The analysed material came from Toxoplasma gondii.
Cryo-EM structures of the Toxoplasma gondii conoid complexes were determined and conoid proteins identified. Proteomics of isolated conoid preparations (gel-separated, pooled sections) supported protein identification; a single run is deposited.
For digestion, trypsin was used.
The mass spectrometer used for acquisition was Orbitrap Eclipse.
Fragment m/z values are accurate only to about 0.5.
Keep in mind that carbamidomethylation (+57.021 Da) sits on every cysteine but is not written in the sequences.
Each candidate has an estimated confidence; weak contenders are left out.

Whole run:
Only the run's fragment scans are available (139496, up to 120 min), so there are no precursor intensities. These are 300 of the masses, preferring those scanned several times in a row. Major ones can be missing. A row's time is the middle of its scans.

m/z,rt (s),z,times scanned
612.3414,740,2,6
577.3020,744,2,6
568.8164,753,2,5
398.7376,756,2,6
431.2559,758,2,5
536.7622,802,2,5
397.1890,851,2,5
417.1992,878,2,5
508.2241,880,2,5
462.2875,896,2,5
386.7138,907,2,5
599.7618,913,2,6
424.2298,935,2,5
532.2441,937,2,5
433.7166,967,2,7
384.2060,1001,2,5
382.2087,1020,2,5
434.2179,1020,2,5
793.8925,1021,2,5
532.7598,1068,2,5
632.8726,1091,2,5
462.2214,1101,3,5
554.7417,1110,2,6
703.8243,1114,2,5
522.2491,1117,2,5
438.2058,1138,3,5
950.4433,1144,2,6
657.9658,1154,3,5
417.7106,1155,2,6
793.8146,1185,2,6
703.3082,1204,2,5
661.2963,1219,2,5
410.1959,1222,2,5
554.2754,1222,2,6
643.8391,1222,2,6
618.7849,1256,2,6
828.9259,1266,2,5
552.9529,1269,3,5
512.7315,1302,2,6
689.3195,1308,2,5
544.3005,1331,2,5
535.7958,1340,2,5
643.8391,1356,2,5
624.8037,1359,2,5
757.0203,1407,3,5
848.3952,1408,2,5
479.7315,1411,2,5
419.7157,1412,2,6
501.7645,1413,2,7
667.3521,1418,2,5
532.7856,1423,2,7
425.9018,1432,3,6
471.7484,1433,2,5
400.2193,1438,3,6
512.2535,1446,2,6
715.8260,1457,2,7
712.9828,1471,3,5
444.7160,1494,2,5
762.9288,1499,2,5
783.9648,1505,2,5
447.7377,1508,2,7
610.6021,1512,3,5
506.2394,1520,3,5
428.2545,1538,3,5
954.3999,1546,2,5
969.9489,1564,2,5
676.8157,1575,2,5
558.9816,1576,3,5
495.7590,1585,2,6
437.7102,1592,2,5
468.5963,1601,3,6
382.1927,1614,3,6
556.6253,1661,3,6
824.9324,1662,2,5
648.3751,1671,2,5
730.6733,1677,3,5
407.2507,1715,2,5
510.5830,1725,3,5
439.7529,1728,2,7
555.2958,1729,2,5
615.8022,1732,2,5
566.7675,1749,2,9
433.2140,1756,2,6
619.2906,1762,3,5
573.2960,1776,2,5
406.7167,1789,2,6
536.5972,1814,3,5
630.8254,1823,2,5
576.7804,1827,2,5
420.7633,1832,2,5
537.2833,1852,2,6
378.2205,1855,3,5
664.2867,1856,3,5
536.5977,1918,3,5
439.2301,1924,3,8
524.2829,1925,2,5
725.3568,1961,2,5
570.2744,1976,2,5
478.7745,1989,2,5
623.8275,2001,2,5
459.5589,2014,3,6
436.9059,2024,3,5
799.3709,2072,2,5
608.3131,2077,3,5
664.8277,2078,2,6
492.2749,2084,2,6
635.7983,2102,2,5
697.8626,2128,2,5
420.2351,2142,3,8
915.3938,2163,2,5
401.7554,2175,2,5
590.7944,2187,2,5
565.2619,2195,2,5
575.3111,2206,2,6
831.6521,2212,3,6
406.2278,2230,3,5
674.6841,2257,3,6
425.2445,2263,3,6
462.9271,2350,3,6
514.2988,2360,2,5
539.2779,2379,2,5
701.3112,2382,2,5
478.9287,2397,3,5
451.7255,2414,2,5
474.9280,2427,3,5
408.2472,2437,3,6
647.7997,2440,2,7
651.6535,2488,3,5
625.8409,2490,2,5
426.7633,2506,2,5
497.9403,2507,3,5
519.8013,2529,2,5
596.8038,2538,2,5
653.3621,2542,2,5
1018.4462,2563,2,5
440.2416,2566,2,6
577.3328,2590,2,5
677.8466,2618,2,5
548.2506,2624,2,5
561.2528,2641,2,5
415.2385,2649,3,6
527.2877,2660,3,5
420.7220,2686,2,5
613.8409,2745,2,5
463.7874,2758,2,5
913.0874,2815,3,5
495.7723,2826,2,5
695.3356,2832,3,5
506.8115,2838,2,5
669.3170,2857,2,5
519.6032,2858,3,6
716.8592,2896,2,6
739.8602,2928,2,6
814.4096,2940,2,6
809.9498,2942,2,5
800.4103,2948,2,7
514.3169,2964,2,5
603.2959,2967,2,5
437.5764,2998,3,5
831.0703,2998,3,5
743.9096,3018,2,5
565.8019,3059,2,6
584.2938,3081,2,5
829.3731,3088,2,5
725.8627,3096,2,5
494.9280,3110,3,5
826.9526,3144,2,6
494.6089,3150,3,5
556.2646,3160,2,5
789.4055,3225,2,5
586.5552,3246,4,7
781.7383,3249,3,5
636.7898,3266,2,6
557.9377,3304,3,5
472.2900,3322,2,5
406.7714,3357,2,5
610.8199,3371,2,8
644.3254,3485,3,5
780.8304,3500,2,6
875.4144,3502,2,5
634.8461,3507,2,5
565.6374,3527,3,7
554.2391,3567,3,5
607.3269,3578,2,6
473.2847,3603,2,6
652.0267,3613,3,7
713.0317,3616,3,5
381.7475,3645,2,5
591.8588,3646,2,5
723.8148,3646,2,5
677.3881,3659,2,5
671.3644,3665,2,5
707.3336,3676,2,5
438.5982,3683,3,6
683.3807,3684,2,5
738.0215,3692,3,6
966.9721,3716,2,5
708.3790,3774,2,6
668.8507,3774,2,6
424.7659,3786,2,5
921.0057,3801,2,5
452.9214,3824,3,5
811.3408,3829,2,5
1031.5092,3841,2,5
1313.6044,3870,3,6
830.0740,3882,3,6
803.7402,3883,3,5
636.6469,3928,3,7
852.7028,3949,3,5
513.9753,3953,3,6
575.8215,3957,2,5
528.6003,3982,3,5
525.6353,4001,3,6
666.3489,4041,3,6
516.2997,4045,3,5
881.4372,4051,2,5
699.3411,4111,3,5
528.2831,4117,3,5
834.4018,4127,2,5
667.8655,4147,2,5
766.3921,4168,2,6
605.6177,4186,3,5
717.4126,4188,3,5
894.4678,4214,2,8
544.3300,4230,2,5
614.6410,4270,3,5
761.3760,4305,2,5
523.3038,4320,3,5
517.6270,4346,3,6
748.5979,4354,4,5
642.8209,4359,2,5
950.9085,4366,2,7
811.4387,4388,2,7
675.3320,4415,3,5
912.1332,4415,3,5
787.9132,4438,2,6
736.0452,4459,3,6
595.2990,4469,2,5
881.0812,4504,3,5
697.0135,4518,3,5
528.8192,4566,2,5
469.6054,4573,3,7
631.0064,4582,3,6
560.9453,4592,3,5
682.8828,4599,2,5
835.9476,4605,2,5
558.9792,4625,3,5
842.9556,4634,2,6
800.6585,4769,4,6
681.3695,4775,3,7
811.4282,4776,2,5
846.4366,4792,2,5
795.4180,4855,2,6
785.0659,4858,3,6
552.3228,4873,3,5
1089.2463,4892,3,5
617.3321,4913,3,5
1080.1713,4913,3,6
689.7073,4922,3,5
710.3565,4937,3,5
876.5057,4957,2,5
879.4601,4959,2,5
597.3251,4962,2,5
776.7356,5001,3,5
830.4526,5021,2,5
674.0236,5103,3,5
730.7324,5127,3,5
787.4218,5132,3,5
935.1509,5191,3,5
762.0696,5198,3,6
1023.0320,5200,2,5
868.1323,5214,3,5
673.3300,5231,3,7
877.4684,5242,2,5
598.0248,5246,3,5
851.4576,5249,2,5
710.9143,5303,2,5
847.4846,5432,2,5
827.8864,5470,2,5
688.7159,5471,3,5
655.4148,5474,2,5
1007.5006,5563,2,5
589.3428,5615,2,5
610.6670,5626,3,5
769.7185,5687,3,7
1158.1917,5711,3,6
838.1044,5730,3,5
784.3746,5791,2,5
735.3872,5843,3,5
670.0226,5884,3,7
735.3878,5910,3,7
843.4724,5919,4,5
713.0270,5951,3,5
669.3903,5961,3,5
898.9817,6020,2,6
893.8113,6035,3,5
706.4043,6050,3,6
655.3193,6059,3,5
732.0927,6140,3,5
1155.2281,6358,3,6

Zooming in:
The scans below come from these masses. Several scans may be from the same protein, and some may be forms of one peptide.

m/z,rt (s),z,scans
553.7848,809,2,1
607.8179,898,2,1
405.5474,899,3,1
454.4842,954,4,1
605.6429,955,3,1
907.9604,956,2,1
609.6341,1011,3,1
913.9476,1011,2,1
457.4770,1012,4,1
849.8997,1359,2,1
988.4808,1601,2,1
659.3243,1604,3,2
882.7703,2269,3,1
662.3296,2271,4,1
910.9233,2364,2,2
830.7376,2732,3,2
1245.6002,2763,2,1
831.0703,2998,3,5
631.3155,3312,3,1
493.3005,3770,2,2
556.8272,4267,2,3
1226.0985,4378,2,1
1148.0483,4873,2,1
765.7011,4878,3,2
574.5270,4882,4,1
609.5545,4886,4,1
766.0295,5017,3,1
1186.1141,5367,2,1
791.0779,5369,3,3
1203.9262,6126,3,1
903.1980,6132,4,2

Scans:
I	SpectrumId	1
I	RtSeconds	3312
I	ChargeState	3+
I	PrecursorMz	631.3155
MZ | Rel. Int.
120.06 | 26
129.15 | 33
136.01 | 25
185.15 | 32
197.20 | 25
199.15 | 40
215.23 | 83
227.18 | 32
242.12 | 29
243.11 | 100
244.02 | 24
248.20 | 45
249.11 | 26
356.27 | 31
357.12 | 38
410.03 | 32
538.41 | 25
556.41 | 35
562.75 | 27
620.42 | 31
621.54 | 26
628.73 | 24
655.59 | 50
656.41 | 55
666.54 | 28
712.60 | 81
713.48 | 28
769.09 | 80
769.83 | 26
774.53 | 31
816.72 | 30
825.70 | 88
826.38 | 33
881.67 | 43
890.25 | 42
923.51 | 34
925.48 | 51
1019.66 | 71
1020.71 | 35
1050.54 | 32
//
Fragment annotation: b2 = 243.11 | y15++ = 825.70 | a2 = 215.23 | y13++ = 712.60 | y14++ = 769.09 | y8 = 925.48 | y12++ = 655.59 | y2 = 248.20 | y16++ = 890.25 | y1-H2O = 129.15 | y11++ = 620.42 | b3 = 356.27 | y10++ = 562.75
Proposed peptides:
1. LELLLADAKSECADDTK	firm, 99%
Source protein: Uncharacterized protein (TGRH88_064090, A0A7J6JWB3)

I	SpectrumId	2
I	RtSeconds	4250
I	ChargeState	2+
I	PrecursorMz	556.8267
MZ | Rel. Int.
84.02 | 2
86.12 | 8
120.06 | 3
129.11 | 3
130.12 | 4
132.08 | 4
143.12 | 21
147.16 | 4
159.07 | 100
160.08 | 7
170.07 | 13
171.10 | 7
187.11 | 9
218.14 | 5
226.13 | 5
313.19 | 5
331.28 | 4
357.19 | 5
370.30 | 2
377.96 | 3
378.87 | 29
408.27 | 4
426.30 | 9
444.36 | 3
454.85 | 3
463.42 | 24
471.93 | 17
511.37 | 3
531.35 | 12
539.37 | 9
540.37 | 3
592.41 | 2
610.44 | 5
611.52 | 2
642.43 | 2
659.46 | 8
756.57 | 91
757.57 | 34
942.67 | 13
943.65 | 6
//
Fragment annotation: imm. W = 159.07 | y7 = 756.57 | y7 isotope = 757.57 | y7++ = 378.87 | a2 = 143.12 | y8++ = 471.93 | y8 = 942.67 | y5 = 531.35 | a4 or y4-H2O = 426.30 | imm. L/I = 86.12 | y6 = 659.46 | b2 = 171.10 | y8 isotope = 943.65 | b3 = 357.19 | y2 = 218.14 | y3-H2O = 313.19 | y1 = 147.16 | y1-NH3 = 130.12 | y3 = 331.28 | y4 = 444.36 | y1-H2O = 129.11 | y6-NH3 = 642.43
Proposed peptides:
1. GIWPQSLIAK	firm, 99%
Source protein: Uncharacterized protein (TGRH88_064090, A0A7J6JWB3)

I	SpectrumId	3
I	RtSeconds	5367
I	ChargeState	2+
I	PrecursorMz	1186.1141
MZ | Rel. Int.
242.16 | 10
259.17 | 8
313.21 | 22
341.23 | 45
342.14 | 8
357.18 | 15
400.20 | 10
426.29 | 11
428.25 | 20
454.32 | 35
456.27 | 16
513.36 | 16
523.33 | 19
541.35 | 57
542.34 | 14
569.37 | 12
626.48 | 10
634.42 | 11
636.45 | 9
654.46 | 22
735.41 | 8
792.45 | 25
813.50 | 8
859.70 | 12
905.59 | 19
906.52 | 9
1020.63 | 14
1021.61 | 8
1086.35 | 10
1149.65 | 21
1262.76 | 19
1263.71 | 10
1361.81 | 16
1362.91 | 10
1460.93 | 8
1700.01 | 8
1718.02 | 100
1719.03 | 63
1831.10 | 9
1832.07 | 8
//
Fragment annotation: y17 = 1718.02 | y17 isotope = 1719.03 | b6 = 541.35 | y9 = 792.45 | b7 = 654.46 | y12 = 1149.65 | b6-H2O = 523.33 | y10 = 905.59 | y13 = 1262.76 | a6 = 513.36 | y14 = 1361.81 | a4 = 357.18 | b6 isotope = 542.34 | y11 = 1020.63 | y17++ = 859.70 | y7 = 634.42 | y14 isotope = 1362.91 | a7 = 626.48 | y22++ = 1086.35 | y13 isotope = 1263.71 | y18 = 1831.10 | b7-H2O = 636.45 | y10 isotope = 906.52 | y18 isotope = 1832.07 | y17-H2O = 1700.01 | y11 isotope = 1021.61 | y15 = 1460.93 | y8 = 735.41
Proposed peptides:
1. ISPSGVIPCVVIEDLGTGGSNTAK	firm, 99%
Source protein: Uncharacterized protein (TGRH88_064090, A0A7J6JWB3)

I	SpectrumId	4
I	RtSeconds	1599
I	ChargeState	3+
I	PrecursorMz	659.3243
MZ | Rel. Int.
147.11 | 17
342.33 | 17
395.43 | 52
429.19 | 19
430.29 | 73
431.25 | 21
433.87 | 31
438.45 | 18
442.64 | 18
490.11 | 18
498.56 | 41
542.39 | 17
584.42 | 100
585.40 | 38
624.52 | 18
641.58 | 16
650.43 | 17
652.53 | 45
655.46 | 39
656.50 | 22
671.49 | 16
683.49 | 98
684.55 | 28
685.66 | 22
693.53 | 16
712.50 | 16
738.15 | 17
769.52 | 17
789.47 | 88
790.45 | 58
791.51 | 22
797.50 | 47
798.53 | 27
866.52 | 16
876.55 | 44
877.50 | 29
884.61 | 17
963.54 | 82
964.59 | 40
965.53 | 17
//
Fragment annotation: b6 = 584.42 | b7 = 683.49 | y7 = 789.47 | y9 = 963.54 | b4 = 430.29 | y7 isotope = 790.45 | y7++ = 395.43 | b8 = 797.50 | y8 = 876.55 | b10-H2O++ = 498.56 | y9 isotope = 964.59 | a7 = 655.46 | b6 isotope = 585.40 | b9-H2O++ = 433.87 | y8 isotope = 877.50 | b7 isotope = 684.55 | b8 isotope = 798.53 | b4 isotope = 431.25 | b9++ = 442.64 | y1 = 147.11 | a8 = 769.52 | b9 = 884.61 | b7++ = 342.33 | b9-H2O = 866.52
Proposed peptides:
1. RSVSPGVNSESSPSDELTK	firm, 99%
Source protein: Uncharacterized protein (TGRH88_064090, A0A7J6JWB3)

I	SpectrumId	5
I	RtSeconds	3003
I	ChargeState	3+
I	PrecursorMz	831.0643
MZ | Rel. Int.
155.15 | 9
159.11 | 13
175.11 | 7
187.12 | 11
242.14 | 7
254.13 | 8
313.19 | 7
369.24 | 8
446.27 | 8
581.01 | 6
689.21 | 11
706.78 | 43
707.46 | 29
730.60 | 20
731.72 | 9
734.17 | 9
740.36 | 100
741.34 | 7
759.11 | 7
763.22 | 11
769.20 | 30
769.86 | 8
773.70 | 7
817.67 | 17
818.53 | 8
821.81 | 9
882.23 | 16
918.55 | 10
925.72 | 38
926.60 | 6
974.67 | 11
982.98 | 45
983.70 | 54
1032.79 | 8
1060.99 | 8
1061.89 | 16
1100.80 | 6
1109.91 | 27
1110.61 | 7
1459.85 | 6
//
Fragment annotation: y21+++ = 740.36 | y18++ = 982.98 | y17++ = 925.72 | y22+++ = 769.20 | y21++ = 1109.91 | y13++ = 730.60 | y15++ = 817.67 | y16++ = 882.23 | a2 = 159.11 | b2 = 187.12 | y22-H2O+++ = 763.22 | y8 = 918.55 | y21-H2O+++ = 734.17 | y4 = 446.27 | y19++ = 1032.79 | y20++ = 1060.99 | y1 = 175.11 | y10++ = 581.01 | y13 = 1459.85
Proposed peptides:
1. SVSPGVN(+0.98)SESSPSDELTKQDGLTR	good, 85%
Source protein: Uncharacterized protein (TGRH88_064090, A0A7J6JWB3)

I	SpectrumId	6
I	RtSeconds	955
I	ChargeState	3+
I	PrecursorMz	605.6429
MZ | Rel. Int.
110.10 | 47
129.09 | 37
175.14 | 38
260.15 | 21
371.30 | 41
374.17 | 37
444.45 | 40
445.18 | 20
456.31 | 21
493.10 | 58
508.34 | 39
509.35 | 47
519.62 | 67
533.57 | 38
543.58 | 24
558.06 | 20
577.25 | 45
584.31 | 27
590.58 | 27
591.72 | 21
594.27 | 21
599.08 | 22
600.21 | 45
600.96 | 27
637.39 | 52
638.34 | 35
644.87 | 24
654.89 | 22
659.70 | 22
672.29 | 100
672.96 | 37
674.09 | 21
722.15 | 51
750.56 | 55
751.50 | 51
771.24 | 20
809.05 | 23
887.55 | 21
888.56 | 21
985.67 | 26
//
Fragment annotation: y11++ = 672.29 | y13+++ = 519.62 | y8++ = 493.10 | y6 = 750.56 | y5 = 637.39 | imm. H = 110.10 | y3 = 371.30 | y7++ = 444.45 | y4 = 508.34 | y1 = 175.14 | b10++ = 533.57 | b4 = 374.17 | b6-NH3 = 584.31 | y9++ = 543.58 | b3 = 260.15 | y7 = 887.55 | y14+++ = 558.06 | a5 = 445.18 | b14++ = 771.24
Proposed peptides:
1. SGDNVKETPHLEHPVR	firm, 99%
Source protein: Uncharacterized protein (TGRH88_064090, A0A7J6JWB3)

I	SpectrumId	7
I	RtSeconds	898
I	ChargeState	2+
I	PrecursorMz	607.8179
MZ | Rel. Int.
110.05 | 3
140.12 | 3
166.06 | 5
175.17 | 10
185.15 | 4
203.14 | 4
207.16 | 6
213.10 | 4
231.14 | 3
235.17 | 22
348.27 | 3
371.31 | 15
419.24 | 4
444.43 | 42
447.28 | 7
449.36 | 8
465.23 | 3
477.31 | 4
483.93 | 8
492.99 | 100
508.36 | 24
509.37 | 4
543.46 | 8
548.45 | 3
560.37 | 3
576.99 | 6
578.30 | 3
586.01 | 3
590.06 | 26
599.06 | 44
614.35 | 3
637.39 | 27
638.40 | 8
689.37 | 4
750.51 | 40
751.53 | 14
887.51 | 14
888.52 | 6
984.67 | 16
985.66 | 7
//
Compared with scan 6, the neutral mass is about 600.29 Da lighter. The peaks in common include scan 6's y3, y4, y5, y6, y7, y7++, y8++ and y9++.
Fragment annotation: y8++ = 492.99 | prec-H2O++ = 599.06 | y7++ = 444.43 | y6 = 750.51 | y5 = 637.39 | y4 = 508.36 | y8 = 984.67 | y3 = 371.31 | y7 = 887.51 | y6 isotope = 751.53 | y1 = 175.17 | y5 isotope = 638.40 | y9++ = 543.46 | y8-H2O++ = 483.93 | b4-H2O = 447.28 | y8 isotope = 985.66 | y7 isotope = 888.52 | y4 isotope = 509.37 | b6-H2O = 689.37 | a2 = 203.14 | b2-H2O = 213.10 | imm. H = 110.05 | b4 = 465.23 | b5-H2O = 560.37 | b5 = 578.30 | b2 = 231.14
Proposed peptides:
1. ETPHLEHPVR	firm, 99%
Source protein: Uncharacterized protein (TGRH88_064090, A0A7J6JWB3)

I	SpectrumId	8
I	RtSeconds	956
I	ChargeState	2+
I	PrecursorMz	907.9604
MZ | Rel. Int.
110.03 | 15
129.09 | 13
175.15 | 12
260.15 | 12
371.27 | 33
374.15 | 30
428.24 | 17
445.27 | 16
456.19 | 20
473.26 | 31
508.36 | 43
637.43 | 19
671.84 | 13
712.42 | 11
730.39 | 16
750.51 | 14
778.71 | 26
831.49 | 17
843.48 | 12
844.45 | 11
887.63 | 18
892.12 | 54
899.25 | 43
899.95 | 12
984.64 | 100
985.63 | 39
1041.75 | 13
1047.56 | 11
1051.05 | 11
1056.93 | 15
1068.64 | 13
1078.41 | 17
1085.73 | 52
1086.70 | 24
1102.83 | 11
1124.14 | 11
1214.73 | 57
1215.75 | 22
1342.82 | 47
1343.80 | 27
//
The same neutral mass as scan 6, at another charge and at about the same time. The peaks in common include scan 6's b4, y1, y3, y4, y5, y6, y7 and y11++.
Fragment annotation: y8 = 984.64 | y10 = 1214.73 | y9 = 1085.73 | y11 = 1342.82 | prec-H2O++ = 899.25 | y4 = 508.36 | y8 isotope = 985.63 | y3 = 371.27 | b5 = 473.26 | b4 = 374.15 | y11 isotope = 1343.80 | y13++ = 778.71 | y9 isotope = 1086.70 | y10 isotope = 1215.75 | b5-NH3 = 456.19 | y5 = 637.43 | y7 = 887.63 | b8 = 831.49 | a5 = 445.27 | b7 = 730.39 | imm. H = 110.03 | y6 = 750.51 | y11++ = 671.84 | y9-NH3 = 1068.64 | y1 = 175.15 | b3 = 260.15 | b7-H2O = 712.42 | b10-H2O = 1047.56
Proposed peptides:
1. SGDNVKETPHLEHPVR	firm, 99%
Source protein: Uncharacterized protein (TGRH88_064090, A0A7J6JWB3)

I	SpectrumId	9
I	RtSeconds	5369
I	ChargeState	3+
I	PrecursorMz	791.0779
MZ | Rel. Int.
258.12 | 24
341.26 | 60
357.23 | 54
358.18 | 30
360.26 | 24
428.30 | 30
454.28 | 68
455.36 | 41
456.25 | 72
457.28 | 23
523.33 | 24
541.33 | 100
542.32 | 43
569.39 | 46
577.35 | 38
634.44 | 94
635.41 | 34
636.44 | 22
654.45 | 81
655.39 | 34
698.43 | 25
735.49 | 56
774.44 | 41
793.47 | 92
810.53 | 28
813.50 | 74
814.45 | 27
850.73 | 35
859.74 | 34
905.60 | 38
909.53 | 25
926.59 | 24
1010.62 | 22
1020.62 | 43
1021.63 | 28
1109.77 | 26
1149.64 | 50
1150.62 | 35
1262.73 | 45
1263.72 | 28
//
The same neutral mass as scan 3, in a different charge state and at about the same time. The peaks in common include that scan's b7, y7, y8, y10, y11, y12, y13 and y17++.
Fragment annotation: b6 = 541.33 | y7 = 634.44 | b7 = 654.45 | y8 = 735.49 | y12 = 1149.64 | y13 = 1262.73 | y11 = 1020.62 | b6 isotope = 542.32 | y6 = 577.35 | y10 = 905.60 | y12 isotope = 1150.62 | y7 isotope = 635.41 | y17++ = 859.74 | b7 isotope = 655.39 | y13 isotope = 1263.72 | y11 isotope = 1021.63 | b11 = 1109.77 | b6-H2O = 523.33 | b19++ = 926.59 | b10 = 1010.62
Proposed peptides:
1. ISPSGVIPCVVIEDLGTGGSNTAK	good, 90%
Source protein: Uncharacterized protein (TGRH88_064090, A0A7J6JWB3)

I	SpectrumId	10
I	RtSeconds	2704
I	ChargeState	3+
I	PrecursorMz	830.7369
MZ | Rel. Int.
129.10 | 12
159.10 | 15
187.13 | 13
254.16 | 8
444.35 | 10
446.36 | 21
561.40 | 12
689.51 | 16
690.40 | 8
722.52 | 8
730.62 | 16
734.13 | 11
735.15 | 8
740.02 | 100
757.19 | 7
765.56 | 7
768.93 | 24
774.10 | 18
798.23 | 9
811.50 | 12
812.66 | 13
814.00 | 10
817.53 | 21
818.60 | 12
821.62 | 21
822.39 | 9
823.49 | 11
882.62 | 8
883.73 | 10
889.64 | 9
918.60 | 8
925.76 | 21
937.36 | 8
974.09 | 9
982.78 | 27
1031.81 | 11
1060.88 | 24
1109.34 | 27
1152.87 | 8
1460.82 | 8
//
Relative to scan 5, the neutral mass is about 0.98 Da lighter. The peaks in common include that scan's b2, y4, y8, y17++, y18++, y20++, y21+++ and y22+++.
Fragment annotation: y21+++ = 740.02 | y18++ = 982.78 | y21++ = 1109.34 | y20++ = 1060.88 | y22+++ = 768.93 | y4 = 446.36 | y7 or y15++ = 817.53 | y17++ = 925.76 | y14++ = 774.10 | y13++ or b15++ = 730.62 | y6 = 689.51 | a2 = 159.10 | b2 = 187.13 | y5 = 561.40 | y9 = 1031.81 | y8 = 918.60 | y22++ = 1152.87 | y6 isotope = 690.40
Proposed peptides:
1. SVSPGVNSESSPSDELTKQDGLTR	firm, 99%
Source protein: Uncharacterized protein (TGRH88_064090, A0A7J6JWB3)

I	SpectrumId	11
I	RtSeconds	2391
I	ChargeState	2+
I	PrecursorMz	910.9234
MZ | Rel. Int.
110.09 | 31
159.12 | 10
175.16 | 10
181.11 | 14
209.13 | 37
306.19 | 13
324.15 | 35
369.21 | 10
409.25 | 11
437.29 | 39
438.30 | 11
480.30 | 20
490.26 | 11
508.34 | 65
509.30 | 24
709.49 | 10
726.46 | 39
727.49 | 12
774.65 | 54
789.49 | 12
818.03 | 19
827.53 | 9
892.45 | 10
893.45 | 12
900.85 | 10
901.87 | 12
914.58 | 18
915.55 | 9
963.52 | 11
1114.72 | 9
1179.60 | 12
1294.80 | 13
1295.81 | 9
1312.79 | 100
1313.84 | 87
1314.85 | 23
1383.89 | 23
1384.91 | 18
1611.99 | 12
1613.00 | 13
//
Fragment annotation: y15++ = 774.65 | y16++ = 818.03 | y12 = 1294.80 | prec-H2O++ = 901.87 | y11 = 1179.60 | y7 = 789.49 | y4 = 490.26 | y9 = 963.52 | a2 = 159.12 | y12 isotope = 1295.81
Proposed peptides:
1. SVSPGVN(+0.98)SESSPSDELTK	good, 90%
Source protein: Uncharacterized protein (TGRH88_064090, A0A7J6JWB3)

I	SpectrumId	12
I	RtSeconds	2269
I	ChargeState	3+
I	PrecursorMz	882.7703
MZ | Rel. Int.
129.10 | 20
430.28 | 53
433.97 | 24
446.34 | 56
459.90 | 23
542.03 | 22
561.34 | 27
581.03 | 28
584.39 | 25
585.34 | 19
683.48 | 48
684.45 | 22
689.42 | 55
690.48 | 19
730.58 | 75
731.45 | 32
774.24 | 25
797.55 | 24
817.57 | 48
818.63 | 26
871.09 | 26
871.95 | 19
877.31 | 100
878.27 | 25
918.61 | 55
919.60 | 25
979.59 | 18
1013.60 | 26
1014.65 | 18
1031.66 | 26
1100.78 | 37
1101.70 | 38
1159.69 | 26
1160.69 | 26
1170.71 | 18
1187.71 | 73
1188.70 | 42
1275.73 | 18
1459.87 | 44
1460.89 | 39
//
Against scan 10, the neutral mass is about 156.10 Da heavier. Shared peaks include scan 10's y4, y5, y6, y8, y9 and y14++.
Fragment annotation: y13++ = 730.58 | b12 = 1187.71 | y4 = 446.34 | y8 = 918.61 | y6 = 689.42 | b4 = 430.28 | y7 = 817.57 | b7 = 683.48 | y13 = 1459.87 | b12 isotope = 1188.70 | y13 isotope = 1460.89 | y10++ = 581.03 | y5 = 561.34 | y7 isotope = 818.63 | y10 = 1160.69 | a12 = 1159.69 | b10 = 1013.60 | y9 = 1031.66 | y8 isotope = 919.60 | y14++ = 774.24 | b6 = 584.39 | b8 = 797.55 | b9-H2O++ = 433.97 | y8++ = 459.90 | b11-H2O++ = 542.03 | b7 isotope = 684.45 | y6 isotope = 690.48 | y11 = 1275.73 | b19++ = 979.59
Proposed peptides:
1. RSVSPGVNSESSPSDELTKQDGLTR	firm, 99%
Source protein: Uncharacterized protein (TGRH88_064090, A0A7J6JWB3)

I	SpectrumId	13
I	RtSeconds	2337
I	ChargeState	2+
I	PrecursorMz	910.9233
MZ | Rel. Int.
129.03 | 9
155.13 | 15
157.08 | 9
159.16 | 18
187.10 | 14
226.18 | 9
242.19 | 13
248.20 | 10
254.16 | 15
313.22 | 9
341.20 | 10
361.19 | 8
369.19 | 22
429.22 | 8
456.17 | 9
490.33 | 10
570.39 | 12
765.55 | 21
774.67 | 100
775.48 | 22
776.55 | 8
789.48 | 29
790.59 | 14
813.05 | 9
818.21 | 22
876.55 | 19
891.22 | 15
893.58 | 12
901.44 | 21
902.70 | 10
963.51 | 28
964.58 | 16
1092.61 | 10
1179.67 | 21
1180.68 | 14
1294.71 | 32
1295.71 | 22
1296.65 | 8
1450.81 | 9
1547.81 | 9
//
The same precursor as scan 11. Shared peaks include that scan's y4, y7, y9, y11, y12, y15++ and y16++.
Fragment annotation: y15++ = 774.67 | y12 = 1294.71 | y7 = 789.48 | y9 = 963.51 | y12 isotope = 1295.71 | y16++ = 818.21 | y11 = 1179.67 | y15-H2O++ = 765.55 | y8 = 876.55 | a2 = 159.16 | y9 isotope = 964.58 | b2 = 187.10 | y11 isotope = 1180.68 | y7 isotope = 790.59 | y4 = 490.33 | y10 = 1092.61 | y2 = 248.20 | y14 = 1450.81 | y15 = 1547.81 | y3 = 361.19
Proposed peptides:
1. SVSPGVN(+0.98)SESSPSDELTK	good, 95%
Source protein: Uncharacterized protein (TGRH88_064090, A0A7J6JWB3)

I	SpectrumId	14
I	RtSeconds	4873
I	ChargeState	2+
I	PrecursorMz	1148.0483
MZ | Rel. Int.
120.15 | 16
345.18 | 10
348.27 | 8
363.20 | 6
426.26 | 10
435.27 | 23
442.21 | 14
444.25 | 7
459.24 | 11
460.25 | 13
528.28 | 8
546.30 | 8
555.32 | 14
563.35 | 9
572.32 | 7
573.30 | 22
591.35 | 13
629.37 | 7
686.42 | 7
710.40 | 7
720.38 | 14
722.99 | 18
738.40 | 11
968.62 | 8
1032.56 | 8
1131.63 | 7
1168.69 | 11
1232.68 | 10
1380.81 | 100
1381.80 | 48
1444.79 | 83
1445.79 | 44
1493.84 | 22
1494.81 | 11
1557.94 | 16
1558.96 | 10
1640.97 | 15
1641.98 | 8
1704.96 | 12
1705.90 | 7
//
Fragment annotation: y13 = 1444.79 | y13 isotope = 1445.79 | y3 = 435.27 | b6-H2O = 573.30 | y13++ = 722.99 | imm. F = 120.15 | y14 = 1557.94 | b7-H2O = 720.38 | y4-NH3 = 555.32 | b5-H2O = 460.25 | b6 = 591.35 | y15 = 1704.96 | b7 = 738.40 | y11 = 1232.68 | y14 isotope = 1558.96 | a6 = 563.35 | y9 = 1032.56 | y5 = 629.37 | a7 = 710.40 | y4 = 572.32 | y10 = 1131.63 | a4 = 363.20
Proposed peptides:
1. EGGFSLFLPDTVNAAM(+15.99)GHPYR	good, 90%
Source protein: Uncharacterized protein (TGRH88_064090, A0A7J6JWB3)

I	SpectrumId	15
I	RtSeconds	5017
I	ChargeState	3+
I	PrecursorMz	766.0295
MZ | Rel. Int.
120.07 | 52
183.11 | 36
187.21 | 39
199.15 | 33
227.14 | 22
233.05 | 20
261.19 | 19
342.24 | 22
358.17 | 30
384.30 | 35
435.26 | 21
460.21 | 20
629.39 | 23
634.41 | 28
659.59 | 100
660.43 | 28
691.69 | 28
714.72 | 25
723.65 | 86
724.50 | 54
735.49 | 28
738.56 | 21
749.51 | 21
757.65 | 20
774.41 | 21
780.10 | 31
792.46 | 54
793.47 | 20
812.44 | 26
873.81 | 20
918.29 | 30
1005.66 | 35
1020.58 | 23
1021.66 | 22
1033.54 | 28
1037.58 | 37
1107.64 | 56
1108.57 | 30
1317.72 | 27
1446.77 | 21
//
Compared with scan 14, the neutral mass is about 0.98 Da heavier. Recurring here: scan 14's b7, y3 and y5.
Fragment annotation: y13++ = 723.65 | imm. F = 120.07 | b2 = 187.21 | y14++ = 780.10 | y8 = 918.29 | y9 = 1033.54 | y13-H2O++ or y13-NH3++ = 714.72 | y5 = 629.39 | y3 = 435.26 | b7 = 738.56 | b5-H2O or y8++ = 460.21
Proposed peptides:
1. EGGFSLFLPDTVN(+0.98)AAM(+15.99)GHPYR	fair, 80%
Source protein: Uncharacterized protein (TGRH88_064090, A0A7J6JWB3), if the peptide is right

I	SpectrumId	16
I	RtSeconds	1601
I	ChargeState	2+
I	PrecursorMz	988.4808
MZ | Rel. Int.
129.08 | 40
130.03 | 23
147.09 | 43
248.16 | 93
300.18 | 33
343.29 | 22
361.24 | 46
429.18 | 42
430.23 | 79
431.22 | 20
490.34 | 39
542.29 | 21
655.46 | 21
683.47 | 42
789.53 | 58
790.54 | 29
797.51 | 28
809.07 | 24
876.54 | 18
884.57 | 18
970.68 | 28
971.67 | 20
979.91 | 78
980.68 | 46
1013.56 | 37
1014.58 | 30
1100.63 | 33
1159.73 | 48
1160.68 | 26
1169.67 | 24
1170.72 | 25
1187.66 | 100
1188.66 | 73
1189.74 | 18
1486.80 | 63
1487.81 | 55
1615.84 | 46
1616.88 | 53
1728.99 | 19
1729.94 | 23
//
Same neutral mass as scan 4, in a different charge state and at about the same time. Recurring here: scan 4's b4, b7, b8, b9, y1, y7 and y8.
Fragment annotation: b12 = 1187.66 | y2 = 248.16 | b4 = 430.23 | prec-H2O++ = 979.91 | b12 isotope = 1188.66 | b15 = 1486.80 | y7 = 789.53 | b15 isotope = 1487.81 | b16 = 1615.84 | y3 = 361.24 | y1 = 147.09 | b7 = 683.47 | a1 or y1-H2O = 129.08 | y4 = 490.34 | b10 = 1013.56 | b11 = 1100.63 | b10 isotope = 1014.58 | y7 isotope = 790.54 | b8 = 797.51 | b12-NH3 = 1170.72 | b12-H2O = 1169.67 | b17 isotope = 1729.94 | b3 = 343.29 | a7 = 655.46 | b4 isotope = 431.22 | b17 = 1728.99 | y8 = 876.54 | b9 = 884.57
Proposed peptides:
1. RSVSPGVNSESSPSDELTK	firm, 99%
Source protein: Uncharacterized protein (TGRH88_064090, A0A7J6JWB3)

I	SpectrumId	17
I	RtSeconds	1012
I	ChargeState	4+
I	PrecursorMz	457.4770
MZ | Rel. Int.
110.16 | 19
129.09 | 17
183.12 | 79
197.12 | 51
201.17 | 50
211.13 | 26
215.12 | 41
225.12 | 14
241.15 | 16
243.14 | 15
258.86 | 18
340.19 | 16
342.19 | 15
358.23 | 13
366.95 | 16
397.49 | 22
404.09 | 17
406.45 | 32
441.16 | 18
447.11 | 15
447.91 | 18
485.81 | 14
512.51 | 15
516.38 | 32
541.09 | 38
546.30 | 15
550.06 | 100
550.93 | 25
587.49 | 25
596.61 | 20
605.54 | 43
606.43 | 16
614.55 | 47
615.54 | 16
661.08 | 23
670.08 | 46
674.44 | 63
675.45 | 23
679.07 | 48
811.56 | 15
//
Fragment annotation: y11++ = 550.06 | y7 = 674.44 | a2 = 201.17 | y13++ = 679.07 | y12++ = 614.55 | y8++ = 406.45 | y5 = 516.38 | b2-H2O = 211.13 | y6 = 587.49 | y7 isotope = 675.45 | y8-H2O++ = 397.49 | imm. H = 110.16 | y5++ = 258.86 | y9-H2O++ = 447.91 | y1-H2O = 129.09 | b3-H2O = 340.19 | y8 = 811.56 | y10-H2O++ = 512.51 | b3 = 358.23
Proposed peptides:
1. EVEIEEGETHSAGGVRK	firm, 99%
Source protein: Uncharacterized protein (TGRH88_064090, A0A7J6JWB3)

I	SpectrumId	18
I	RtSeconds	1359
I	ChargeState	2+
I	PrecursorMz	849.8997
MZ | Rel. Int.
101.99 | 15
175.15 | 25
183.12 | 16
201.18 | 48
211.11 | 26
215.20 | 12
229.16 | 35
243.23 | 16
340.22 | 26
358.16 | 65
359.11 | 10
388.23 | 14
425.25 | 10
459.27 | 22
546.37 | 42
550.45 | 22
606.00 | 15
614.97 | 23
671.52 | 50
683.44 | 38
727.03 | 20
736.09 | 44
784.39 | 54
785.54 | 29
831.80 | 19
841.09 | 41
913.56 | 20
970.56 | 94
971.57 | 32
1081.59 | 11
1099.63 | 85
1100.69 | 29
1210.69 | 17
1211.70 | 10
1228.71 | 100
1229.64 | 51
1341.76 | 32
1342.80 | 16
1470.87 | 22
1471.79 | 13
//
Relative to scan 17, the neutral mass is about 128.09 Da lighter. Recurring here: that scan's b3. Shifted by that mass, divided by the ion's charge: that scan's y5 to 388.23 (y4 here), y6 to 459.27 (y5 here), y7 to 546.37 (y6 here), y8 to 683.44 (y7 here), y12++ to 550.45 (y11++ here).
Fragment annotation: y12 = 1228.71 | y10 = 970.56 | y11 = 1099.63 | b3 = 358.16 | y8 = 784.39 | y12 isotope = 1229.64 | y13++ = 671.52 | a2 = 201.18 | y14++ = 736.09 | y6 = 546.37 | prec-H2O++ = 841.09 | y7 = 683.44 | b2 = 229.16 | y13 = 1341.76 | y10 isotope = 971.57 | y11 isotope = 1100.69 | y8 isotope = 785.54 | b2-H2O = 211.11 | b3-H2O = 340.22 | y1 = 175.15 | y12++ = 614.97 | y11++ = 550.45 | y14 = 1470.87 | y5 = 459.27 | y14-H2O++ = 727.03 | y9 = 913.56 | y12-H2O = 1210.69 | y13 isotope = 1342.80 | a1 = 101.99 | y12-H2O++ = 606.00 | y4 = 388.23 | y14 isotope = 1471.79 | y11-H2O = 1081.59 | b3 isotope = 359.11 | y12-H2O isotope = 1211.70
Proposed peptides:
1. EVEIEEGETHSAGGVR	firm, 99%
Source protein: Uncharacterized protein (TGRH88_064090, A0A7J6JWB3)

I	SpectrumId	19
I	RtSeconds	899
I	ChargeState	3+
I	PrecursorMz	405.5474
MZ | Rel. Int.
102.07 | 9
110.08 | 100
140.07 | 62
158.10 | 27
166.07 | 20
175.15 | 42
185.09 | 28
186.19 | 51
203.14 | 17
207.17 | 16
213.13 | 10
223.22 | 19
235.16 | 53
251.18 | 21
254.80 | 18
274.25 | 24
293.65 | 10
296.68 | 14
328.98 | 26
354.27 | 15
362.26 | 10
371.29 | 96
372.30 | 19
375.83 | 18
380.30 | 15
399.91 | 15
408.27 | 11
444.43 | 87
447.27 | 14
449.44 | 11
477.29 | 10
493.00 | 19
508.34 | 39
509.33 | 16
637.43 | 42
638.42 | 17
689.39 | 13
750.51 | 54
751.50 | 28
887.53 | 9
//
The same neutral mass as scan 7, in a different charge state and at about the same time. The peaks in common include that scan's y1, y3, y4, y5, y6, y7, y7++ and y8++.
Fragment annotation: imm. H = 110.08 | y3 = 371.29 | y7++ = 444.43 | y6 = 750.51 | y3++ = 186.19 | y1 = 175.15 | y5 = 637.43 | y4 = 508.34 | y6 isotope = 751.50 | y1-NH3 = 158.10 | y8+++ = 328.98 | y2 = 274.25 | y6+++ = 251.18 | y8++ = 493.00 | y3 isotope = 372.30 | y4++ = 254.80 | y6++ = 375.83 | a2 = 203.14 | y5 isotope = 638.42 | y4 isotope = 509.33 | prec-H2O+++ = 399.91 | b6++ or y3-NH3 = 354.27 | b4-H2O = 447.27 | y7+++ = 296.68 | b6-H2O = 689.39 | b2-H2O = 213.13 | y7 = 887.53 | a1 = 102.07
Proposed peptides:
1. ETPHLEHPVR	firm, 99%
Source protein: Uncharacterized protein (TGRH88_064090, A0A7J6JWB3)

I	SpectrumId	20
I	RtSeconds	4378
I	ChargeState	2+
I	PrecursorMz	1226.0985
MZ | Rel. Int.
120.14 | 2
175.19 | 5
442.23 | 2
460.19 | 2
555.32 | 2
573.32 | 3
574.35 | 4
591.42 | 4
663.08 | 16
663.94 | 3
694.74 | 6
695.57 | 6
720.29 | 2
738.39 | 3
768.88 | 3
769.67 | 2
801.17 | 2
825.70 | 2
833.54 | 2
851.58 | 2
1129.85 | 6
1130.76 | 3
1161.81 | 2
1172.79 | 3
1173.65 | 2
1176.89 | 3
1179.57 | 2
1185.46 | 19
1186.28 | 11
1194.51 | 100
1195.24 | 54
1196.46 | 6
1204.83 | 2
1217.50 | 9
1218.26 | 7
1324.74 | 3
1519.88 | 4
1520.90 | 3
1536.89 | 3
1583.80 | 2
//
Fragment annotation: prec-H2O++ = 1217.50 | y1 = 175.19 | b15 = 1519.88 | b15 isotope = 1520.90 | b6-H2O = 573.32 | b7 = 738.39 | y21++ = 1161.81 | b8 = 851.58 | y14-NH3 = 1583.80 | b5-H2O = 460.19 | imm. F = 120.14 | b8-H2O = 833.54
Proposed peptides:
1. EGGFSLFLPDTVNAAM(+15.99)GHPYRR	good, 90%
Source protein: Uncharacterized protein (TGRH88_064090, A0A7J6JWB3)

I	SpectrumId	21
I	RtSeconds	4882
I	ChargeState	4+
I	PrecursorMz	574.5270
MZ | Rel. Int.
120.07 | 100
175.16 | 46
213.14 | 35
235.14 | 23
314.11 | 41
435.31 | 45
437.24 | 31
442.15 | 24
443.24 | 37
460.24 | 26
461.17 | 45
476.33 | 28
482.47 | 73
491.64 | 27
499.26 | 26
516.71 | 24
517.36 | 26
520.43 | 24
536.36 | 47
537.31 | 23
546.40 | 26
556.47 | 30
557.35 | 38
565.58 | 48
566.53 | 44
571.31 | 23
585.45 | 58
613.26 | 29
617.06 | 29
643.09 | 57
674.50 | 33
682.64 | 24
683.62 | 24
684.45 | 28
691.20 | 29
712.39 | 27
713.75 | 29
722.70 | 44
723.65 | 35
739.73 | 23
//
Fragment annotation: imm. F = 120.07 | y13+++ = 482.47 | y1 = 175.16 | y3 = 435.31 | y13++ or y20+++ = 722.70 | y12++ = 674.50 | y11++ = 617.06 | y9++ = 516.71
Proposed peptides:
1. EGGFSLFLPDTVNAAM(+15.99)GHPYR	good, 90%
Source protein: Uncharacterized protein (TGRH88_064090, A0A7J6JWB3)

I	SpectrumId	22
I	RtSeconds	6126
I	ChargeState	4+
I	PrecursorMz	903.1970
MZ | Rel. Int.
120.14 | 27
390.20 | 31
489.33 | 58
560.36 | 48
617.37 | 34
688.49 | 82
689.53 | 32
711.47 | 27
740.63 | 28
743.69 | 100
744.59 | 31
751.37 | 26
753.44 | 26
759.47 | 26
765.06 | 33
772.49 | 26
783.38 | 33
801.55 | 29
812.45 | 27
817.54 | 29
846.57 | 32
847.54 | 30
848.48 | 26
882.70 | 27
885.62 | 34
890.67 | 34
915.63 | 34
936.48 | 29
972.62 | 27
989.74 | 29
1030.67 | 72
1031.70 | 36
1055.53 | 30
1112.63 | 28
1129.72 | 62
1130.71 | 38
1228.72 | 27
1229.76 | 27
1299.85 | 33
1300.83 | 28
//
Fragment annotation: y6 = 688.49 | y9 = 1030.67 | y10 = 1129.72 | y4 = 489.33 | y5 = 560.36 | y10 isotope = 1130.71 | y9 isotope = 1031.70 | b8 = 890.67 | b5 = 617.37 | y8 = 915.63 | y12 = 1299.85 | y6 isotope = 689.53 | b3 = 390.20 | b9 = 989.74 | y7 = 801.55 | y10-NH3 = 1112.63 | y12 isotope = 1300.83 | y11 = 1228.72 | b9-NH3 = 972.62 | imm. F = 120.14 | b7-NH3 = 772.49
Proposed peptides:
1. NFQQVTATVM(+15.99)EQSFQLENQAAVVDNLQASLNR	good, 90%
Source protein: Uncharacterized protein (TGRH88_064090, A0A7J6JWB3)

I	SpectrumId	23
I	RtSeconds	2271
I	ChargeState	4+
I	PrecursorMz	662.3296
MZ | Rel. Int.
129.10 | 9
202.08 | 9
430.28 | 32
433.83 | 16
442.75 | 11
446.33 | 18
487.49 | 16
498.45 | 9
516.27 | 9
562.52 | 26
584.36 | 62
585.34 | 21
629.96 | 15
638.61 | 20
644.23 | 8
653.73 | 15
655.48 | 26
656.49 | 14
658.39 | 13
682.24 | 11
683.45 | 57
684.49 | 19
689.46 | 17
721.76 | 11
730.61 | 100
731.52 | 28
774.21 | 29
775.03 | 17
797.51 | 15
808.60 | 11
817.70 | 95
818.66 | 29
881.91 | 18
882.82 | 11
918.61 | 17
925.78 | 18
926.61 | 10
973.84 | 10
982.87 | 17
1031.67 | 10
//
Same neutral mass as scan 12, at another charge and at about the same time. The peaks in common include that scan's b7, b8, y4, y6, y8, y9, y13++ and y14++.
Fragment annotation: y13++ = 730.61 | y15++ = 817.70 | b6 = 584.36 | b7 = 683.45 | b4 = 430.28 | y14++ = 774.21 | a7 or y18+++ = 655.48 | b6 isotope = 585.34 | y11++ = 638.61 | b7 isotope = 684.49 | y17++ = 925.78 | y16++ = 881.91 | y4 = 446.33 | y6 = 689.46 | y8 = 918.61 | y18++ = 982.87 | y13+++ = 487.49 | b8 = 797.51 | b19+++ = 653.73 | b9++ = 442.75 | b16++ or y15-H2O++ = 808.60 | y12++ = 682.24 | y9 = 1031.67 | a1 = 129.10
Proposed peptides:
1. RSVSPGVNSESSPSDELTKQDGLTR	firm, 99%
Source protein: Uncharacterized protein (TGRH88_064090, A0A7J6JWB3)

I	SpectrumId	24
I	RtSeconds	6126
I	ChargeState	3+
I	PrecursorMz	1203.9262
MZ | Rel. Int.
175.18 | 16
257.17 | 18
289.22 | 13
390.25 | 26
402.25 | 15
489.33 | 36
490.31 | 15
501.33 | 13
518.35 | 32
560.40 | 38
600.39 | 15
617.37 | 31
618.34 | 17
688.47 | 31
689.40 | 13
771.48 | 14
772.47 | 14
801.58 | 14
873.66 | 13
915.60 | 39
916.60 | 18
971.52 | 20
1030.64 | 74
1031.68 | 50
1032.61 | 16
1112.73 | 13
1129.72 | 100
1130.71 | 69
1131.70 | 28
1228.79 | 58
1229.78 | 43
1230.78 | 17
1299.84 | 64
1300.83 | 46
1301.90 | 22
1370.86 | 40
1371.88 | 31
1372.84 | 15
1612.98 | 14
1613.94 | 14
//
The same neutral mass as scan 22, in a different charge state and at about the same time. The peaks in common include that scan's y5, y6, y7, y8, y9, y10, y11 and y12.
Fragment annotation: y10 = 1129.72 | y9 = 1030.64 | y10 isotope = 1130.71 | y12 = 1299.84 | y11 = 1228.79 | y9 isotope = 1031.68 | y12 isotope = 1300.83 | y11 isotope = 1229.78 | y13 = 1370.86 | y8 = 915.60 | y5 = 560.40 | y4 = 489.33 | b4 = 518.35 | y13 isotope = 1371.88 | b5 = 617.37 | y6 = 688.47 | b3 = 390.25 | b9-H2O = 971.52 | y8 isotope = 916.60 | y1 = 175.18 | y3 = 402.25 | y4 isotope = 490.31 | b5-NH3 = 600.39 | b7-H2O = 771.48 | y7 = 801.58 | y15 isotope = 1613.94 | y15 = 1612.98 | y6 isotope = 689.40 | y2 = 289.22 | b4-NH3 = 501.33 | y10-NH3 = 1112.73
Proposed peptides:
1. NFQQVTATVM(+15.99)EQSFQLENQAAVVDNLQASLNR	firm, 99%
Source protein: Uncharacterized protein (TGRH88_064090, A0A7J6JWB3)

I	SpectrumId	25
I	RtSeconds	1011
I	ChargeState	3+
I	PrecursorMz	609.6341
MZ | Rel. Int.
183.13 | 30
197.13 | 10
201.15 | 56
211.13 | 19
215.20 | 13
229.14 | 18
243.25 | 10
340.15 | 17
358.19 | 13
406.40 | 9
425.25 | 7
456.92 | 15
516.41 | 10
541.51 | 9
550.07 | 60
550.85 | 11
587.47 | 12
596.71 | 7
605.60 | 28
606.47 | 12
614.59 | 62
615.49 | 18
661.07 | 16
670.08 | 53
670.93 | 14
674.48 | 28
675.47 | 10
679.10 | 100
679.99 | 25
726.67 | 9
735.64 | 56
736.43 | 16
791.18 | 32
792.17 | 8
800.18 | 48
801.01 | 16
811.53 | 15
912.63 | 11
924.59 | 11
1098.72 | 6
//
Same neutral mass as scan 17, in a different charge state and at about the same time. Shared peaks include that scan's y5, y6, y7, y8, y8++, y11++, y12++ and y13++.
Fragment annotation: y13++ = 679.10 | y12++ = 614.59 | y11++ = 550.07 | y14++ = 735.64 | a2 = 201.15 | y13-H2O++ = 670.08 | y15++ = 800.18 | y15-H2O++ = 791.18 | y7 = 674.48 | y12-H2O++ = 605.60 | b2-H2O = 211.13 | b2 = 229.14 | b3-H2O = 340.15 | y9++ = 456.92 | y8 = 811.53 | b3 = 358.19 | y6 = 587.47 | y9 = 912.63 | y7 isotope = 675.47 | y5 = 516.41 | y8++ = 406.40 | y14-H2O++ = 726.67 | y11 = 1098.72
Proposed peptides:
1. EVEIEEGETHSAGGVRK	firm, 99%
Source protein: Uncharacterized protein (TGRH88_064090, A0A7J6JWB3)

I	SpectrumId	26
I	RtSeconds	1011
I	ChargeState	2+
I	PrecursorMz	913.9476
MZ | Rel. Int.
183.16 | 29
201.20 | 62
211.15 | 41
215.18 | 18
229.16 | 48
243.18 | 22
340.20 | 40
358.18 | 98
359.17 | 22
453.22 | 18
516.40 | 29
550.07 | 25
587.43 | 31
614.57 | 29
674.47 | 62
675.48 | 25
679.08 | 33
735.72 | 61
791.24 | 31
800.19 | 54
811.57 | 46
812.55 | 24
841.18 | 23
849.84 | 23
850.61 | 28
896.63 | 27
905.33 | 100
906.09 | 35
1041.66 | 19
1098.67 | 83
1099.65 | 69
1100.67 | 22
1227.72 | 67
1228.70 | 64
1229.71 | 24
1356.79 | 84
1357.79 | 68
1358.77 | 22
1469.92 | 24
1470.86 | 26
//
The same neutral mass as scan 25, in a different charge state and at about the same time. Recurring here: scan 25's y7, y8, y11, y11++, y12++, y13++, y14++ and y15++.
Fragment annotation: prec-H2O++ = 905.33 | b3 = 358.18 | y13 = 1356.79 | y11 = 1098.67 | y11 isotope = 1099.65 | y13 isotope = 1357.79 | y12 = 1227.72 | y12 isotope = 1228.70 | y7 = 674.47 | a2 = 201.20 | y14++ = 735.72 | y15++ = 800.19 | b2 = 229.16 | y8 = 811.57 | b2-H2O = 211.15 | b3-H2O = 340.20 | y13++ = 679.08 | y6 = 587.43 | y5 = 516.40 | y12++ = 614.57 | y14 isotope = 1470.86 | y7 isotope = 675.48 | y11++ = 550.07 | y14 = 1469.92 | y8 isotope = 812.55 | y16++ = 849.84 | b3 isotope = 359.17 | y10 = 1041.66 | b4-H2O = 453.22
Proposed peptides:
1. EVEIEEGETHSAGGVRK	firm, 99%
Source protein: Uncharacterized protein (TGRH88_064090, A0A7J6JWB3)

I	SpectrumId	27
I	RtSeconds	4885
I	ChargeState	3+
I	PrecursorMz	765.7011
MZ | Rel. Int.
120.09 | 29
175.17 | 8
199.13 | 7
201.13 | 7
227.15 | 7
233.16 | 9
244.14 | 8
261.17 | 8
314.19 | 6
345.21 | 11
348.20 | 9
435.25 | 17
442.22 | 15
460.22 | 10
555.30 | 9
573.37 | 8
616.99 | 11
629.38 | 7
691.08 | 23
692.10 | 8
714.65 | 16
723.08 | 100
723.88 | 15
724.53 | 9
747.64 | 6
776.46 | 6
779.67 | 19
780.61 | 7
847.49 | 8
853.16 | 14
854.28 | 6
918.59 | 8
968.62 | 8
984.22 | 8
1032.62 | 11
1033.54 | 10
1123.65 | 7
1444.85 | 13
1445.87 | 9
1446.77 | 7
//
The same neutral mass as scan 14, in a different charge state and at about the same time. Recurring here: that scan's y3, y5, y9 and y13.
Fragment annotation: y13++ or y20+++ = 723.08 | imm. F = 120.09 | y14++ = 779.67 | y3 = 435.25 | y15++ = 853.16 | y13 = 1444.85 | y9 = 1032.62 | y11++ = 616.99 | y9 isotope = 1033.54 | y13 isotope = 1445.87 | y4-NH3 = 555.30 | y8 = 918.59 | y1 = 175.17 | y7 = 847.49 | b6-H2O = 573.37 | b3 = 244.14 | b3-NH3 = 227.15 | y5 = 629.38 | y6 = 776.46
Proposed peptides:
1. EGGFSLFLPDTVNAAM(+15.99)GHPYR	firm, 99%
Source protein: Uncharacterized protein (TGRH88_064090, A0A7J6JWB3)

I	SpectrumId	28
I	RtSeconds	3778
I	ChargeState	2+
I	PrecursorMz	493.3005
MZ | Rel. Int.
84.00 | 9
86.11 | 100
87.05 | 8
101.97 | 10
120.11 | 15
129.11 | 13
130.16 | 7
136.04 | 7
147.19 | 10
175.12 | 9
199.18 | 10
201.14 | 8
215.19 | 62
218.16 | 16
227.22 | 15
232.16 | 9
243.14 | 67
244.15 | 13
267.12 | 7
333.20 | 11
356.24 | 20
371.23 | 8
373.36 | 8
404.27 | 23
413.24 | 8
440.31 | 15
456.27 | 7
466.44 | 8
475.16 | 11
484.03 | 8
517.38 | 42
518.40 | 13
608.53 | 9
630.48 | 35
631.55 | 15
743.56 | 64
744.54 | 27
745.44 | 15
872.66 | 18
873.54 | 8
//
Fragment annotation: b2 = 243.14 | y7 = 743.56 | a2 = 215.19 | y5 = 517.38 | y6 = 630.48 | y7 isotope = 744.54 | y4 = 404.27 | b3 = 356.24 | y8 = 872.66 | y2 = 218.16 | y6 isotope = 631.55 | y1-H2O = 129.11 | y5 isotope = 518.40 | y3 = 333.20 | y1 = 147.19 | y8 isotope = 873.54 | y2-NH3 = 201.14
Proposed peptides:
1. LELLLADAK	firm, 99%
Source protein: Uncharacterized protein (TGRH88_064090, A0A7J6JWB3)

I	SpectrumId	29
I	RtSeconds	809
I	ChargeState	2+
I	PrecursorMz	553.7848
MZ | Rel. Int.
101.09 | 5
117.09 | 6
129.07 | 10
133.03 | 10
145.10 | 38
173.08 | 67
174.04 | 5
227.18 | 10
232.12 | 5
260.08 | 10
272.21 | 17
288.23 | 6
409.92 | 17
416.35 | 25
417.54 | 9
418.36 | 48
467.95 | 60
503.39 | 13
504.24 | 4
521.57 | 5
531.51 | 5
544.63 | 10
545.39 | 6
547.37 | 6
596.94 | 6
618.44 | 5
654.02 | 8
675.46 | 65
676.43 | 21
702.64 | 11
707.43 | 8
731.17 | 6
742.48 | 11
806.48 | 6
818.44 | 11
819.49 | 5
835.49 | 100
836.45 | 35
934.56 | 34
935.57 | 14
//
Fragment annotation: y7 = 835.49 | b2 = 173.08 | y6 = 675.46 | y8++ = 467.95 | y7++ = 418.36 | a2 = 145.10 | y7 isotope = 836.45 | y8 = 934.56 | y3 = 416.35 | y6 isotope = 676.43 | b3 = 272.21 | y8 isotope = 935.57 | y9++ = 503.39 | y7-NH3 = 818.44 | prec-H2O++ = 544.63 | y1-H2O = 129.07 | y3 isotope = 417.54 | y4 = 531.51 | y5 = 618.44 | y7-NH3 isotope = 819.49
Proposed peptides:
1. TAVCGSDLRK	firm, 99%
Source protein: Uncharacterized protein (TGRH88_064090, A0A7J6JWB3)

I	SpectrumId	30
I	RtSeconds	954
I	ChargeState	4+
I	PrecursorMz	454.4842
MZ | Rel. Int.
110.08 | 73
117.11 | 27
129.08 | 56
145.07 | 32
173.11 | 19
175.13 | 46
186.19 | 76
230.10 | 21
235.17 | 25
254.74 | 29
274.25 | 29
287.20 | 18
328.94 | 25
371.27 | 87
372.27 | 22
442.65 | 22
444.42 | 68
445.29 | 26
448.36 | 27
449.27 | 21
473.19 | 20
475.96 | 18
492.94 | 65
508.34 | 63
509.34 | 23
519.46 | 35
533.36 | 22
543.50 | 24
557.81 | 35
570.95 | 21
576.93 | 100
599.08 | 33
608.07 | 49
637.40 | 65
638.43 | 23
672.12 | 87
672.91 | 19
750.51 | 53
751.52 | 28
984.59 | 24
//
The same neutral mass as scan 6, in a different charge state and at about the same time. Shared peaks include that scan's y5, y6, y7++, y8++, y9++, y11++, y13+++ and y14+++.
Fragment annotation: y15+++ = 576.93 | y11++ = 672.12 | y3 = 371.27 | y3++ = 186.19 | imm. H = 110.08 | y7++ = 444.42 | y5 = 637.40 | y8++ = 492.94 | y4 = 508.34 | y6 = 750.51 | y10++ = 608.07 | y1 = 175.13 | y14+++ = 557.81 | y13+++ = 519.46 | b2 = 145.07 | y4++ = 254.74 | y2 = 274.25 | y6 isotope = 751.52 | a2 = 117.11 | y11+++ = 448.36 | y8+++ = 328.94 | y8 = 984.59 | y9++ = 543.50 | y4 isotope = 509.34 | y5 isotope = 638.43 | y3 isotope = 372.27 | b10++ = 533.36 | b5 = 473.19
Proposed peptides:
1. SGDNVKETPHLEHPVR	firm, 99%
Source protein: Uncharacterized protein (TGRH88_064090, A0A7J6JWB3)

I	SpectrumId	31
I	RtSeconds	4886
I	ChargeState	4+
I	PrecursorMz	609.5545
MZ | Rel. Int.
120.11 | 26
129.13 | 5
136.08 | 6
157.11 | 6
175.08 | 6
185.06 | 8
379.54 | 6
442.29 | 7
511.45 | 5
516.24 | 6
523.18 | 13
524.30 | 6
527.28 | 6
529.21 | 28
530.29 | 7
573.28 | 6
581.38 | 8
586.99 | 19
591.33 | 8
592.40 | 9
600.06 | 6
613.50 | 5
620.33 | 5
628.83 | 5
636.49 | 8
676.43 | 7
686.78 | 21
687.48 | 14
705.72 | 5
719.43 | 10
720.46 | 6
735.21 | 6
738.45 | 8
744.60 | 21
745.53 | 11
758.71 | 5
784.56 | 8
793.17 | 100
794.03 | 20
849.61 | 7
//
Against scan 27, the neutral mass is about 140.11 Da heavier. Shared peaks include that scan's y1. Moved by the same mass, divided by the ion's charge: that scan's y11++ to 686.78 (y12++ here), y14++ to 849.61 (y15++ here).
Fragment annotation: y14++ = 793.17 | y14+++ = 529.21 | imm. F = 120.11 | y12++ = 686.78 | y13++ = 744.60 | y10++ = 586.99 | y4 or b6 = 591.33 | y11++ = 636.49 | b7 = 738.45 | y15++ = 849.61 | y1 = 175.08 | imm. Y = 136.08
Proposed peptides:
1. EGGFSLFLPDTVNAAMGHPYRR	good, 90%
Source protein: Uncharacterized protein (TGRH88_064090, A0A7J6JWB3)

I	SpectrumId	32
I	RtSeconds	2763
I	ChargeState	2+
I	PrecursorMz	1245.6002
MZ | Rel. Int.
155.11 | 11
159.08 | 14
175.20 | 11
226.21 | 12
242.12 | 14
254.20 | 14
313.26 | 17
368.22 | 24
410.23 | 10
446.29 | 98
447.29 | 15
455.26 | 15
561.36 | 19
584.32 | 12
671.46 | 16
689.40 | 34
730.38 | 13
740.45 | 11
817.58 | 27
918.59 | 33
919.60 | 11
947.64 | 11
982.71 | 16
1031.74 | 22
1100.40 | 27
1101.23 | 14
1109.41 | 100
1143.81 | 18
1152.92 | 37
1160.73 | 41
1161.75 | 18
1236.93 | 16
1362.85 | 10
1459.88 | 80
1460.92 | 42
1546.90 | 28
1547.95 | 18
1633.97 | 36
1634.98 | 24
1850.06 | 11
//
Same neutral mass as scan 10, in a different charge state. The peaks in common include scan 10's y4, y5, y6, y8, y9, y18++, y21++ and y22++.
Fragment annotation: y21++ = 1109.41 | y4 = 446.29 | y13 = 1459.88 | y13 isotope = 1460.92 | y10 = 1160.73 | y22++ = 1152.92 | y15 = 1633.97 | y6 = 689.40 | y8 = 918.59 | y14 = 1546.90 | y7 = 817.58 | y15 isotope = 1634.98 | y9 = 1031.74 | y5 = 561.36 | y10 isotope = 1161.75 | y14 isotope = 1547.95 | y10-NH3 or y22-H2O++ = 1143.81 | y18++ = 982.71 | y6-H2O = 671.46 | prec-H2O++ = 1236.93 | y4 isotope = 447.29 | y1 = 175.20 | y17 = 1850.06 | y8 isotope = 919.60 | y12 = 1362.85 | b5-H2O = 410.23
Proposed peptides:
1. SVSPGVNSESSPSDELTKQDGLTR	firm, 99%
Source protein: Uncharacterized protein (TGRH88_064090, A0A7J6JWB3)

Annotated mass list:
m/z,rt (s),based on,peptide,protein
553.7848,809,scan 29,TAVCGSDLRK,Uncharacterized protein (A0A7J6JWB3)
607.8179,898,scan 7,ETPHLEHPVR,Uncharacterized protein (A0A7J6JWB3)
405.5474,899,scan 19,ETPHLEHPVR,Uncharacterized protein (A0A7J6JWB3)
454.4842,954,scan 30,SGDNVKETPHLEHPVR,Uncharacterized protein (A0A7J6JWB3)
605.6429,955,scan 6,SGDNVKETPHLEHPVR,Uncharacterized protein (A0A7J6JWB3)
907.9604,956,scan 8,SGDNVKETPHLEHPVR,Uncharacterized protein (A0A7J6JWB3)
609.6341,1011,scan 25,EVEIEEGETHSAGGVRK,Uncharacterized protein (A0A7J6JWB3)
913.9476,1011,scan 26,EVEIEEGETHSAGGVRK,Uncharacterized protein (A0A7J6JWB3)
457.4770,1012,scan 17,EVEIEEGETHSAGGVRK,Uncharacterized protein (A0A7J6JWB3)
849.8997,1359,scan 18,EVEIEEGETHSAGGVR,Uncharacterized protein (A0A7J6JWB3)
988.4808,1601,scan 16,RSVSPGVNSESSPSDELTK,Uncharacterized protein (A0A7J6JWB3)
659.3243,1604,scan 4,RSVSPGVNSESSPSDELTK,Uncharacterized protein (A0A7J6JWB3)
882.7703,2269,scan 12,RSVSPGVNSESSPSDELTKQDGLTR,Uncharacterized protein (A0A7J6JWB3)
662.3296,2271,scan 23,RSVSPGVNSESSPSDELTKQDGLTR,Uncharacterized protein (A0A7J6JWB3)
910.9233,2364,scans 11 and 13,SVSPGVN(+0.98)SESSPSDELTK,Uncharacterized protein (A0A7J6JWB3)
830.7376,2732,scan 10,SVSPGVNSESSPSDELTKQDGLTR,Uncharacterized protein (A0A7J6JWB3)
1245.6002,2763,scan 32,SVSPGVNSESSPSDELTKQDGLTR,Uncharacterized protein (A0A7J6JWB3)
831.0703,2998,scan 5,SVSPGVN(+0.98)SESSPSDELTKQDGLTR,Uncharacterized protein (A0A7J6JWB3)
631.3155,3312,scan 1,LELLLADAKSECADDTK,Uncharacterized protein (A0A7J6JWB3)
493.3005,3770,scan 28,LELLLADAK,Uncharacterized protein (A0A7J6JWB3)
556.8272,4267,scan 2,GIWPQSLIAK,Uncharacterized protein (A0A7J6JWB3)
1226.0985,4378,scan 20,EGGFSLFLPDTVNAAM(+15.99)GHPYRR,Uncharacterized protein (A0A7J6JWB3)
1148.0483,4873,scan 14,EGGFSLFLPDTVNAAM(+15.99)GHPYR,Uncharacterized protein (A0A7J6JWB3)
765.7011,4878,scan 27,EGGFSLFLPDTVNAAM(+15.99)GHPYR,Uncharacterized protein (A0A7J6JWB3)
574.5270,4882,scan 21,EGGFSLFLPDTVNAAM(+15.99)GHPYR,Uncharacterized protein (A0A7J6JWB3)
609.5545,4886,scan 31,EGGFSLFLPDTVNAAMGHPYRR,Uncharacterized protein (A0A7J6JWB3)
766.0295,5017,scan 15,EGGFSLFLPDTVN(+0.98)AAM(+15.99)GHPYR (uncertain),"Uncharacterized protein (A0A7J6JWB3), if the peptide is right"
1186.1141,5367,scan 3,ISPSGVIPCVVIEDLGTGGSNTAK,Uncharacterized protein (A0A7J6JWB3)
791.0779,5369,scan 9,ISPSGVIPCVVIEDLGTGGSNTAK,Uncharacterized protein (A0A7J6JWB3)
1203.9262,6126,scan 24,NFQQVTATVM(+15.99)EQSFQLENQAAVVDNLQASLNR,Uncharacterized protein (A0A7J6JWB3)
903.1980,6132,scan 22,NFQQVTATVM(+15.99)EQSFQLENQAAVVDNLQASLNR,Uncharacterized protein (A0A7J6JWB3)

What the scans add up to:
- Scans 1, 2, 3, 4, 5, 6, 7, 8, 9, 10, 11, 12, 13, 14, 16, 17, 18, 19, 20, 21, 22, 23, 24, 25, 26, 27, 28, 29, 30, 31 and 32: 16 peptides of Uncharacterized protein (TGRH88_064090, A0A7J6JWB3). These scans cover residues 410-431, 441-499, 532-572, 575-599, 622-637 and 652-661 of its 1193 residues. Scan 15 may belong here too.